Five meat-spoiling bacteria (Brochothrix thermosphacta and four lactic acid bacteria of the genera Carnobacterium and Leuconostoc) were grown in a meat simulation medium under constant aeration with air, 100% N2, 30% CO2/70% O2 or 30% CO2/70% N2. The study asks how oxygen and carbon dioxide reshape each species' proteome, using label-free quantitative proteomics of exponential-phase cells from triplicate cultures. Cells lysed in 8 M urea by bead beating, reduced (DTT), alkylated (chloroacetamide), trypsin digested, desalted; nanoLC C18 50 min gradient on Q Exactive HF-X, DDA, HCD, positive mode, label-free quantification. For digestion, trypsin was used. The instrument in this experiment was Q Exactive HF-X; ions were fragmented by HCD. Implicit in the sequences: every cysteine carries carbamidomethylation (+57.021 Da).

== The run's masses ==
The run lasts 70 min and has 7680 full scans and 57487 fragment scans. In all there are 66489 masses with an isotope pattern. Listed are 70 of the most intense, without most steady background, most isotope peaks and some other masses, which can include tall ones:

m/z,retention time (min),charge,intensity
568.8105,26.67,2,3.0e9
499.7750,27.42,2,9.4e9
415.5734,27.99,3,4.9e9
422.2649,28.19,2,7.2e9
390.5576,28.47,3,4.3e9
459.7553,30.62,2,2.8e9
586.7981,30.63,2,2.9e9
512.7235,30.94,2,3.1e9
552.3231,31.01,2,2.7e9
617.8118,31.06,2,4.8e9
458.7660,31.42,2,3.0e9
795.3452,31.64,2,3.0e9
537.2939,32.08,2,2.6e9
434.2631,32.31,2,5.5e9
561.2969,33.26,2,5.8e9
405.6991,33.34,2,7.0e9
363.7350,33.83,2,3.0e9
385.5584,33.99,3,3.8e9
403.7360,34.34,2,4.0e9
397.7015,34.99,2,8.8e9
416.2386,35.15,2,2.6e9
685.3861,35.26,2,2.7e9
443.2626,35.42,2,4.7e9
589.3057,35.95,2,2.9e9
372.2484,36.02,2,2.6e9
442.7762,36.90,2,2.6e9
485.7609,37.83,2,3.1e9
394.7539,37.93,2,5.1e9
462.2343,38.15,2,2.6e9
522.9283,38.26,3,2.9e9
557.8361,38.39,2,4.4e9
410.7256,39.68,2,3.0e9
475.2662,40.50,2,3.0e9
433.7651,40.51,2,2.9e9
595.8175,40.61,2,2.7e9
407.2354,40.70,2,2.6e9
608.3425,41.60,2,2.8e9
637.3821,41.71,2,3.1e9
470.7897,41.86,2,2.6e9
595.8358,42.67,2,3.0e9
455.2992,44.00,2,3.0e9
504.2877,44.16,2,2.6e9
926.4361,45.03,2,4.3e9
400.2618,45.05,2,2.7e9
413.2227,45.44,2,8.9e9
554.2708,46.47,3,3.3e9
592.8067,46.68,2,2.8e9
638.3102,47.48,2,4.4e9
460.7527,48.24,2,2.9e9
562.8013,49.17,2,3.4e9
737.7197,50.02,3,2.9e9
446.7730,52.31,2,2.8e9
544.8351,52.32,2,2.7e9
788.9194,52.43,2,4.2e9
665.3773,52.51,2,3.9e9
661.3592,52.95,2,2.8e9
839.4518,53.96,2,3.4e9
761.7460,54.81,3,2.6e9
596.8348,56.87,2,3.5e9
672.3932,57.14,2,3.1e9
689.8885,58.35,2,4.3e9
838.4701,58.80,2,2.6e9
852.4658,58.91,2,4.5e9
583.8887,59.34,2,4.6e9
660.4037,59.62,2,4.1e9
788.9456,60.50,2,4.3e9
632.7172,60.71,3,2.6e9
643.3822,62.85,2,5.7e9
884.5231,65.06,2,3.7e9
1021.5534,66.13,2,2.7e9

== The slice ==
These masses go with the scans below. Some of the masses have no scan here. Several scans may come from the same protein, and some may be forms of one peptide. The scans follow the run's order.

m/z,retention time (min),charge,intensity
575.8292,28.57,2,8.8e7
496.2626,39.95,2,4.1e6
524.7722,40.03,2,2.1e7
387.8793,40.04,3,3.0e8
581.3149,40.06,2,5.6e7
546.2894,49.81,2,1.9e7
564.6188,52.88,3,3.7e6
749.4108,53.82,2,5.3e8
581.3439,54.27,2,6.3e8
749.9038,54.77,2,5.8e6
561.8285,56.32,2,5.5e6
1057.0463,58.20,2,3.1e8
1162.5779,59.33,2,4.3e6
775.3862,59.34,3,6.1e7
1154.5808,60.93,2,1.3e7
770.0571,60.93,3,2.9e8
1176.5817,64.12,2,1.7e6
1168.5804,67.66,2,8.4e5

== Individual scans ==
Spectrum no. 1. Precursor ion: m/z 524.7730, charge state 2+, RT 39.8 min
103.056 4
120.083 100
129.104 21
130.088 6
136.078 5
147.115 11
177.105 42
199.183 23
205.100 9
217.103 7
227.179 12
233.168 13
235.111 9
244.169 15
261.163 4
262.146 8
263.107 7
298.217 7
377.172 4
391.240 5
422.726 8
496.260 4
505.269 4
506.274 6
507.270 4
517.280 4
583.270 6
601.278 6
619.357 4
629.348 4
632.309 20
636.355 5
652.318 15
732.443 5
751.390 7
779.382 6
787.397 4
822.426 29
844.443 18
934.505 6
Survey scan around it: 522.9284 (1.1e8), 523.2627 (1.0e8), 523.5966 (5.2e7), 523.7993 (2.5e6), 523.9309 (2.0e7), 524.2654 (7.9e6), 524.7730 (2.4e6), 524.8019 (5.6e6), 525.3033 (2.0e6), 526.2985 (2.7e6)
Best match: GFGSAHTFPK
Confidence: 0.99
Peak identities: 120.083 = immonium F, 129.104 = y1-H2O, 130.088 = y1-NH3, 147.115 = y1, 177.105 = a2, 205.100 = b2, 244.169 = y2, 391.240 = y3, 422.726 = y8(2+), 496.260 = y9(2+), 629.348 = y5, 844.443 = y8

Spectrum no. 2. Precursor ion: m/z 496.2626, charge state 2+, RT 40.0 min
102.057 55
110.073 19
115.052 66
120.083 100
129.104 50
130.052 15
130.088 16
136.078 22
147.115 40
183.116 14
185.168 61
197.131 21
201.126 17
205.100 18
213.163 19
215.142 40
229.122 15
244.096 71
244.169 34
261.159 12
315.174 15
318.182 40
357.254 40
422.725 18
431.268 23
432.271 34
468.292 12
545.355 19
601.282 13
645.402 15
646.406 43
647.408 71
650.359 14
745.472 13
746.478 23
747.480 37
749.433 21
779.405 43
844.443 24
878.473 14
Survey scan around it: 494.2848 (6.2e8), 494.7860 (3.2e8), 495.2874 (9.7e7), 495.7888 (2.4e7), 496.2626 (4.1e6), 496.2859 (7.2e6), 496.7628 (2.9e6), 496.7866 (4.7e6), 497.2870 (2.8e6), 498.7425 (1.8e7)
Relative to scan 1, this peptide measures about 57.02 Da lighter. Shared peaks include that scan's y1, y2, y8 and y8(2+).
Best match: FGSAHTFPK
Confidence: 0.99
Peak identities: 110.073 = immonium H, 120.083 = immonium F, 129.104 = y1-H2O, 130.088 = y1-NH3, 147.115 = y1, 205.100 = b2, 244.169 = y2, 422.725 = y8(2+), 601.282 = b6, 844.443 = y8

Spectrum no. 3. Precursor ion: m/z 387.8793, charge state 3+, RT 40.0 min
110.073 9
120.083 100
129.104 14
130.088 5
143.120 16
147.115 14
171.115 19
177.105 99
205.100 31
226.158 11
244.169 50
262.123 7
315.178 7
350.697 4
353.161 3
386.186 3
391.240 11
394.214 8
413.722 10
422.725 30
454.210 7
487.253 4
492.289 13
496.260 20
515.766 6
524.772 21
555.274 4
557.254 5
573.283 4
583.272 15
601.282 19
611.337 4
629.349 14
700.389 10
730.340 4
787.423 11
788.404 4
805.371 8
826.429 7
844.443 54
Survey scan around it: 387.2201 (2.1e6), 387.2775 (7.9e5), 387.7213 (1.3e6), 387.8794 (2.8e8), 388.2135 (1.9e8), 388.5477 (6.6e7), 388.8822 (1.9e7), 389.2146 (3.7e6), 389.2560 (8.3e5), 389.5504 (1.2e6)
Relative to scan 1, this peptide measures about 113.08 Da heavier. The two peak together, so the shorter may have broken off the longer in the ion source. Recurring here: scan 1's y1, y2, y3, y5, y8, y8(2+) and y9(2+).
Best match: LGFGSAHTFPK
Confidence: 0.99
Peak identities: 110.073 = immonium H, 120.083 = immonium F, 129.104 = y1-H2O, 130.088 = y1-NH3, 143.120 = a2, 147.115 = y1, 171.115 = b2, 177.105 = internal-GF-CO, 205.100 = internal-GF, 226.158 = y2-H2O, 244.169 = y2, 262.123 = internal-GFG, 315.178 = y5(2+), 350.697 = y6(2+), 353.161 = internal-GSAH, 386.186 = internal-HTF, 391.240 = y3, 394.214 = y7(2+), 413.722 = y8-H2O(2+), 422.725 = y8(2+), 487.253 = y9-H2O(2+), 492.289 = y4, 496.260 = y9(2+), 515.766 = y10-H2O(2+), 524.772 = y10(2+), 611.337 = y5-H2O, 629.349 = y5, 700.389 = y6, 787.423 = y7, 826.429 = y8-H2O, 844.443 = y8

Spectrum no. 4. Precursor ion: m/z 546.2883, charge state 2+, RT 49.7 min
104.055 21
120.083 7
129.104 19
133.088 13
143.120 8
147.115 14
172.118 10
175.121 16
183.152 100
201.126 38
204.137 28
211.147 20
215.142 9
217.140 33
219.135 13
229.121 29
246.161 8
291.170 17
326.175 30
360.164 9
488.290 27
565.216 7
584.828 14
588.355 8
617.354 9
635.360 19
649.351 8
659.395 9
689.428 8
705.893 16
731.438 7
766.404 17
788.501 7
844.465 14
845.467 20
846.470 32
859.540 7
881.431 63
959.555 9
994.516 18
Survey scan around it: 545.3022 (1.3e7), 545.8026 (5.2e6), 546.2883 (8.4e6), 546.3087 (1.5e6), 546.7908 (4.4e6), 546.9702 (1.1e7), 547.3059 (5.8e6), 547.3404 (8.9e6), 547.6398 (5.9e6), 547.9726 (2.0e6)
Best match: PIDMFGGGIGK
Confidence: 0.99
Peak identities: 104.055 = immonium M, 120.083 = immonium F, 129.104 = y1-H2O, 147.115 = y1, 183.152 = a2, 201.126 = internal-ID-CO, 204.137 = y2, 211.147 = b2, 229.121 = internal-ID, 326.175 = b3, 360.164 = internal-IDM, 488.290 = y6, 635.360 = y7, 766.404 = y8, 881.431 = y9, 994.516 = y10

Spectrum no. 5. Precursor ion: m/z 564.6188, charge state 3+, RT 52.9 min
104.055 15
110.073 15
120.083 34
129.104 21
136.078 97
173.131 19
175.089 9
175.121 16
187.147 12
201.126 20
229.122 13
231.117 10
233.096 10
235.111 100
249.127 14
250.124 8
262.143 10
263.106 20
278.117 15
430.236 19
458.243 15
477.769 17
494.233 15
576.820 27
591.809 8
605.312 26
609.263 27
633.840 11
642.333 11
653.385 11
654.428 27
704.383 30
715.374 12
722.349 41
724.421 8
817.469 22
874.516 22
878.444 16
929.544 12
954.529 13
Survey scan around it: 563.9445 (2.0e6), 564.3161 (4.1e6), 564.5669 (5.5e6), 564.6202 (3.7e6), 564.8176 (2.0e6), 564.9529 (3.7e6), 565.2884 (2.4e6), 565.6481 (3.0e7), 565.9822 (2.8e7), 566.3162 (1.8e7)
Best match: DFYNPTHIVFGPER
Confidence: 0.99
Peak identities: 110.073 = immonium H, 120.083 = immonium F, 136.078 = immonium Y, 175.121 = y1, 235.111 = a2, 250.124 = internal-YN-CO, 263.106 = b2, 278.117 = internal-YN, 458.243 = y4, 477.769 = y8(2+), 576.820 = y10(2+), 605.312 = y5, 633.840 = y11(2+), 704.383 = y6, 715.374 = y12(2+), 817.469 = y7, 954.529 = y8

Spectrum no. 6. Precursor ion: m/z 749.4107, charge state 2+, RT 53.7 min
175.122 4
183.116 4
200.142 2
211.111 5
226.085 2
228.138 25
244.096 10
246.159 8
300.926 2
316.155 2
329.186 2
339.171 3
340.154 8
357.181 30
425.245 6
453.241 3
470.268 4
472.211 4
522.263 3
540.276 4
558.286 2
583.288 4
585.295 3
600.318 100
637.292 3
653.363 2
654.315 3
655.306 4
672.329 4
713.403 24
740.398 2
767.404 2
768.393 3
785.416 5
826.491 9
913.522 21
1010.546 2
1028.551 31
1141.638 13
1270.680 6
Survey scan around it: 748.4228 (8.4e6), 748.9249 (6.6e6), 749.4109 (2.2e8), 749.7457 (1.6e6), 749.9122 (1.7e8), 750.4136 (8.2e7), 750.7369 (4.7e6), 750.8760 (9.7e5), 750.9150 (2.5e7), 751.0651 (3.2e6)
Best match: LNELDSLIPQEAR
Confidence: 0.99
Peak identities: 175.122 = y1, 200.142 = a2, 211.111 = b2-NH3, 226.085 = internal-NE-H2O, 228.138 = b2, 244.096 = internal-NE, 246.159 = y2, 316.155 = internal-LDS, 329.186 = a3, 339.171 = b3-H2O, 340.154 = b3-NH3, 357.181 = b3, 453.241 = b4-NH3, 470.268 = b4, 472.211 = internal-NELD, 583.288 = y5-NH3, 585.295 = b5, 600.318 = y5, 654.315 = b6-H2O, 655.306 = b6-NH3, 672.329 = b6, 713.403 = y6, 740.398 = precursor-H2O(2+), 767.404 = b7-H2O, 768.393 = b7-NH3, 785.416 = b7, 826.491 = y7, 913.522 = y8, 1010.546 = y9-H2O, 1028.551 = y9, 1141.638 = y10, 1270.680 = y11

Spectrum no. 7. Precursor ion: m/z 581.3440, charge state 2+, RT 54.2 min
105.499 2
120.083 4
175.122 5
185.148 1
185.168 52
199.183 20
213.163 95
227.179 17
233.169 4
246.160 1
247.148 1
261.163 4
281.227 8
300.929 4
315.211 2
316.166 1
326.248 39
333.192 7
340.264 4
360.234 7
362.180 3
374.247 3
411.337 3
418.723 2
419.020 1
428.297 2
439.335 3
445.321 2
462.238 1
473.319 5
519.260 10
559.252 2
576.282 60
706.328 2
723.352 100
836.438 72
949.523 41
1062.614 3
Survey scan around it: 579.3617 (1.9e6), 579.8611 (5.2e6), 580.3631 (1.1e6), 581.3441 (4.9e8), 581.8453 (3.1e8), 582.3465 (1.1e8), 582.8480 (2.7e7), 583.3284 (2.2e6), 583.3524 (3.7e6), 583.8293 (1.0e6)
Best match: VLILFGGESAR
Confidence: 0.99
Peak identities: 120.083 = immonium F, 175.122 = y1, 185.168 = a2, 199.183 = internal-LI-CO, 213.163 = b2, 227.179 = internal-LI, 233.169 = internal-LF-CO, 246.160 = y2, 261.163 = internal-LF, 316.166 = y3-NH3, 326.248 = b3, 333.192 = y3, 340.264 = internal-LIL, 362.180 = y7(2+), 374.247 = internal-ILF, 411.337 = a4, 418.723 = y8(2+), 439.335 = b4, 462.238 = y4, 519.260 = y5, 559.252 = y6-NH3, 576.282 = y6, 706.328 = y7-NH3, 723.352 = y7, 836.438 = y8, 949.523 = y9, 1062.614 = y10

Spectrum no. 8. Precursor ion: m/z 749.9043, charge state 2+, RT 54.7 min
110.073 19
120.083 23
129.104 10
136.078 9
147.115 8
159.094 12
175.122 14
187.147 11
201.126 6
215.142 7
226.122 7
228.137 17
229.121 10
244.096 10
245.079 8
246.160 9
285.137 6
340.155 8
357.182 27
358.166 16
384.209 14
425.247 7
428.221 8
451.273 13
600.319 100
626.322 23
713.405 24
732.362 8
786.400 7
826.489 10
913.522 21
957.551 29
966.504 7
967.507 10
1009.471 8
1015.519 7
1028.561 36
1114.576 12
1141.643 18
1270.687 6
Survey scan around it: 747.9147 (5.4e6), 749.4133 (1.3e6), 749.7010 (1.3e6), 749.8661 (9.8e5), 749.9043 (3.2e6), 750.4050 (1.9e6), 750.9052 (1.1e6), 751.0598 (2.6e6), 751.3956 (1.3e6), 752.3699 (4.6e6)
Against scan 6, this peptide measures about 0.99 Da heavier. The peaks in common include that scan's y2, y5, y6, y7, y8, y9, y10 and y11. Shifted by that mass: scan 6's b2 to 229.121, b3 to 358.166, b7 to 786.400.
Best match: LN[+0.9840]ELDSLIPQEAR
Confidence: 0.95
Peak identities: 175.122 = y1, 201.126 = a2, 226.122 = internal-PQ, 229.121 = b2, 245.079 = internal-N[+0.9840]E, 246.160 = y2, 340.155 = b3-H2O, 358.166 = b3, 600.319 = y5, 713.405 = y6, 786.400 = b7, 826.489 = y7, 913.522 = y8, 1028.561 = y9, 1141.643 = y10, 1270.687 = y11

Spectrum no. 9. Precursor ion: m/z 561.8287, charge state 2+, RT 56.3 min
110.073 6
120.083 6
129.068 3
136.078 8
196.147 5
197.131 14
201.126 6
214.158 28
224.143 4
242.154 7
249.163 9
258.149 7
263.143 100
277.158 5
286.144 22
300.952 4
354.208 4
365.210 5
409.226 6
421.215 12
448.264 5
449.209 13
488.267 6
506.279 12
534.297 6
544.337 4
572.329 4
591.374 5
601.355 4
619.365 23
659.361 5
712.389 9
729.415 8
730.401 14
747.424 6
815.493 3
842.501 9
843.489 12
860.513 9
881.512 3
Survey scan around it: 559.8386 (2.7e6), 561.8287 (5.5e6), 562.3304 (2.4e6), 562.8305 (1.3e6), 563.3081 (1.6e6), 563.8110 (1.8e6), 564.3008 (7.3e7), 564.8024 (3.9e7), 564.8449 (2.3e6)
Best match: QLPIHSALPF
Confidence: 0.85
Peak identities: 110.073 = immonium H, 120.083 = immonium F, 214.158 = a2, 224.143 = b2-H2O, 242.154 = b2, 263.143 = y2, 365.210 = b7-H2O(2+), 409.226 = internal-IHSA, 506.279 = internal-PIHSA, 534.297 = y5, 572.329 = b5-NH3, 619.365 = internal-PIHSAL, 659.361 = b6-NH3, 729.415 = b7-H2O, 730.401 = b7-NH3, 747.424 = b7, 842.501 = b8-H2O, 843.489 = b8-NH3, 860.513 = b8, 881.512 = y8

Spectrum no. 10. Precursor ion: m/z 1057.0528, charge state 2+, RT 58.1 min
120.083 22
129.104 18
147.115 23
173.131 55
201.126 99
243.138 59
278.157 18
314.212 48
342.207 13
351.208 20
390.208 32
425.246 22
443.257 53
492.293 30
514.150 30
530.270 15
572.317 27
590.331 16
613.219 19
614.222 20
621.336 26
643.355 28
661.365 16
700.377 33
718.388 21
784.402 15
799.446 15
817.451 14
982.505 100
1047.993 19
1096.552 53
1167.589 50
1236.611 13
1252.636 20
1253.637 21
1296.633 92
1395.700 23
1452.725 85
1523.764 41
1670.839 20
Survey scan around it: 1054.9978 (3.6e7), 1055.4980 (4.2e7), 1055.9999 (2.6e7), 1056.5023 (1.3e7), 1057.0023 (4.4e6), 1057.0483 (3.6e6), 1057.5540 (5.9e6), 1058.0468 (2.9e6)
Best match: TVLEFAGVEANPTYETLMK
Confidence: 0.90
Peak identities: 120.083 = immonium F, 129.104 = y1-H2O, 147.115 = y1, 173.131 = a2, 201.126 = b2, 243.138 = internal-LE, 278.157 = y2, 314.212 = b3, 342.207 = internal-VLE, 390.208 = internal-LEF, 425.246 = b4-H2O, 443.257 = b4, 492.293 = y4, 572.317 = b5-H2O, 590.331 = b5, 621.336 = y5, 643.355 = b6-H2O, 661.365 = b6, 700.377 = b7-H2O, 718.388 = b7, 784.402 = y6, 799.446 = b8-H2O, 817.451 = b8, 982.505 = y8, 1096.552 = y9, 1167.589 = y10, 1296.633 = y11, 1395.700 = y12, 1452.725 = y13, 1523.764 = y14, 1670.839 = y15

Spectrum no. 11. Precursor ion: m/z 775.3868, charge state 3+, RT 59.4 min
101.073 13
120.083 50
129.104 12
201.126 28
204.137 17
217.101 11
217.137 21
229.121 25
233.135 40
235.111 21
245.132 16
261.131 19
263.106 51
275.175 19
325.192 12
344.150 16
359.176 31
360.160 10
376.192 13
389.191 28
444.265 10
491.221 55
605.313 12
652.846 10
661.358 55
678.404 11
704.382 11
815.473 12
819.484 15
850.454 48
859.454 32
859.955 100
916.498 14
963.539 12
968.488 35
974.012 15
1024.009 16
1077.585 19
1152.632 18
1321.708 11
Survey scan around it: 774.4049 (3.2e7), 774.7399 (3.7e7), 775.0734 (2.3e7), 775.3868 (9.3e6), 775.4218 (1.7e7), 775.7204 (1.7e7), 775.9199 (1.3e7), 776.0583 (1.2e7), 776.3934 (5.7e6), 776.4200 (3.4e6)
Best match: M[+15.9949]IQPFDFYNPTHIVFGPER
Confidence: 0.90
Peak identities: 101.073 = immonium Q, 120.083 = immonium F, 233.135 = a2, 261.131 = b2, 325.192 = b3-CH4SO, 360.160 = internal-PFD, 389.191 = b3, 605.313 = y5, 704.382 = y6, 968.488 = y16(2+), 1024.009 = y17-NH3(2+), 1152.632 = y10
Probably mixed in: FDIDIPSDEKNLDGLNFLAGK (3+, m/z 774.41): 204.137 = y2, 263.106 = b2, 275.175 = y3, 376.192 = b3, 491.221 = b4, 819.484 = y8

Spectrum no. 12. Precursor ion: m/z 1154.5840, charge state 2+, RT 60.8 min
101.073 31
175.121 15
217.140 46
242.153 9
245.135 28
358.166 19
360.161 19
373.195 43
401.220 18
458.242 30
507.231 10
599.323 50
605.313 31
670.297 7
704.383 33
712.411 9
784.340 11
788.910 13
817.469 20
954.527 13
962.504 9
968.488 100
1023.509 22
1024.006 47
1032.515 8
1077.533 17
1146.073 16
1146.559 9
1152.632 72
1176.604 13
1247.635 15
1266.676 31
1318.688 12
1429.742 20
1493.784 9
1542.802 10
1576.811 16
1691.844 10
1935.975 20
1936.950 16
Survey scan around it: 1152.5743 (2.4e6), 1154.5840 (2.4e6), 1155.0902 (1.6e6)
Compared with scan 11, the neutral mass is about 15.99 Da lighter. Shared peaks include scan 11's y5, y6, y10 and y16(2+).
Best match: MIQPFDFYNPTHIVFGPER
Confidence: 0.99
Peak identities: 101.073 = immonium Q, 175.121 = y1, 217.140 = a2, 242.153 = internal-IQ, 245.135 = b2, 360.161 = internal-PFD, 373.195 = b3, 401.220 = y3, 458.242 = y4, 507.231 = internal-PFDF, 605.313 = y5, 670.297 = internal-PFDFY, 704.383 = y6, 784.340 = internal-PFDFYN, 788.910 = y13(2+), 817.469 = y7, 954.527 = y8, 968.488 = y16(2+), 1023.509 = y17-H2O(2+), 1024.006 = y17-NH3(2+), 1032.515 = y17(2+), 1146.073 = precursor-NH3(2+), 1152.632 = y10, 1266.676 = y11, 1429.742 = y12, 1576.811 = y13, 1691.844 = y14, 1935.975 = y16

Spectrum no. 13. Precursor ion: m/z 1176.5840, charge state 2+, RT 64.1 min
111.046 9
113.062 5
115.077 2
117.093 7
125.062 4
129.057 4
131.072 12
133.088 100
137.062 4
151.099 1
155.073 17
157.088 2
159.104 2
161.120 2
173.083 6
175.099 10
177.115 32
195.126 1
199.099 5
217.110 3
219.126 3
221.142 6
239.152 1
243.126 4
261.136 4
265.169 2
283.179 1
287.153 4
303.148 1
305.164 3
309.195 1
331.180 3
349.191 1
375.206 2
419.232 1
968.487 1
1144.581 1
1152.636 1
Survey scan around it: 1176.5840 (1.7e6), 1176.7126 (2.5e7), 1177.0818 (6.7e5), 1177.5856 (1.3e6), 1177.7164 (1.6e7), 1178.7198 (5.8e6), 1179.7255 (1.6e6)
Best match: [+27.9949]-M[+15.9949]IQPFDFYNPTHIVFGPER
Confidence: 0.25
Runners-up: M[+15.9949]IQPFDFYNPT[+27.9949]HIVFGPER, probability 0.05
Peak identities under the best match: 968.487 = y16(2+), 1152.636 = y10

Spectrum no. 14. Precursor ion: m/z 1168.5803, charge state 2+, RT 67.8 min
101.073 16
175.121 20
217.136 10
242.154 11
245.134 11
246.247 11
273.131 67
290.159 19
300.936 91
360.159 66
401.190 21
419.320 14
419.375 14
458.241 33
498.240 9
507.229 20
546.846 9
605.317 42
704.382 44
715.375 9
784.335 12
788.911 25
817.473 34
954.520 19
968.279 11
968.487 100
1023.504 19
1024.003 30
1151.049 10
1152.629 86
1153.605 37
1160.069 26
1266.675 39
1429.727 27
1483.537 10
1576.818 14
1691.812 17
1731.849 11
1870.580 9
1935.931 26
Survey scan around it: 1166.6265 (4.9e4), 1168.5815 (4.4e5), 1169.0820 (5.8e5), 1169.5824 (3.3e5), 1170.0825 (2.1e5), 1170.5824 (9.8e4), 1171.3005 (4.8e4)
Relative to scan 12, the neutral mass is about 27.99 Da heavier. Shared peaks include scan 12's y8, y10, y11, y12, y13, y13(2+), y14 and y16(2+). Moved by the same mass: that scan's b2 to 273.131, b3 to 401.190.
Best match: [+27.9949]-MIQPFDFYNPTHIVFGPER
Confidence: 0.50
Peak identities: 101.073 = immonium Q, 175.121 = y1, 242.154 = internal-IQ, 245.134 = a2, 273.131 = b2, 360.159 = internal-PFD, 401.190 = b3, 458.241 = y4, 498.240 = b4, 507.229 = internal-PFDF, 605.317 = y5, 704.382 = y6, 715.375 = y12(2+), 784.335 = internal-PFDFYN, 788.911 = y13(2+), 817.473 = y7, 954.520 = y8, 968.487 = y16(2+), 1023.504 = y17-H2O(2+), 1024.003 = y17-NH3(2+), 1152.629 = y10, 1160.069 = precursor-NH3(2+), 1266.675 = y11, 1429.727 = y12, 1576.818 = y13, 1691.812 = y14, 1731.849 = b14, 1935.931 = b16

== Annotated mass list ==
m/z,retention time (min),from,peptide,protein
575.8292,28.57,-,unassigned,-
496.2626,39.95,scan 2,FGSAHTFPK,NADH-dependent alcohol dehydrogenase (A0A1D2LK50)
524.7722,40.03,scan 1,GFGSAHTFPK,NADH-dependent alcohol dehydrogenase (A0A1D2LK50)
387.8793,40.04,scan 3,LGFGSAHTFPK,NADH-dependent alcohol dehydrogenase (A0A1D2LK50)
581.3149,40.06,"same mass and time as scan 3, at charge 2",LGFGSAHTFPK,NADH-dependent alcohol dehydrogenase (A0A1D2LK50)
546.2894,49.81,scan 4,PIDMFGGGIGK,NADH-dependent alcohol dehydrogenase (A0A1D2LK50)
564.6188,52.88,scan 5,DFYNPTHIVFGPER,NADH-dependent alcohol dehydrogenase (A0A1D2LK50)
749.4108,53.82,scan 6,LNELDSLIPQEAR,NADH-dependent alcohol dehydrogenase (A0A1D2LK50)
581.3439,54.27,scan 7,VLILFGGESAR,NADH-dependent alcohol dehydrogenase (A0A1D2LK50)
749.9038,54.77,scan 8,LN[+0.9840]ELDSLIPQEAR,NADH-dependent alcohol dehydrogenase (A0A1D2LK50)
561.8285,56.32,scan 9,QLPIHSALPF,NADH-dependent alcohol dehydrogenase (A0A1D2LK50)
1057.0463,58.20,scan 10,TVLEFAGVEANPTYETLMK,NADH-dependent alcohol dehydrogenase (A0A1D2LK50)
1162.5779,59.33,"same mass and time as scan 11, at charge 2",M[+15.9949]IQPFDFYNPTHIVFGPER,NADH-dependent alcohol dehydrogenase (A0A1D2LK50)
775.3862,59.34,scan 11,M[+15.9949]IQPFDFYNPTHIVFGPER,NADH-dependent alcohol dehydrogenase (A0A1D2LK50)
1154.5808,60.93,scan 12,MIQPFDFYNPTHIVFGPER,NADH-dependent alcohol dehydrogenase (A0A1D2LK50)
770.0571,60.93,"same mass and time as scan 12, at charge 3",MIQPFDFYNPTHIVFGPER,NADH-dependent alcohol dehydrogenase (A0A1D2LK50)
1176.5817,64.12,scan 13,[+27.9949]-M[+15.9949]IQPFDFYNPTHIVFGPER (only a guess),"NADH-dependent alcohol dehydrogenase (A0A1D2LK50), if the peptide is right"
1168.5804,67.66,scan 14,[+27.9949]-MIQPFDFYNPTHIVFGPER (uncertain),"NADH-dependent alcohol dehydrogenase (A0A1D2LK50), if the peptide is right"

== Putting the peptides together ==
- Scans 1, 2, 3, 4, 5, 6, 7, 8, 9, 10, 11 and 12: 10 peptides of NADH-dependent alcohol dehydrogenase (CNY62_00410, A0A1D2LK50). These scans cover residues 1-43, 59-77, 115-135 and 163-173 of its 390 residues. Scans 13 and 14 may belong here too.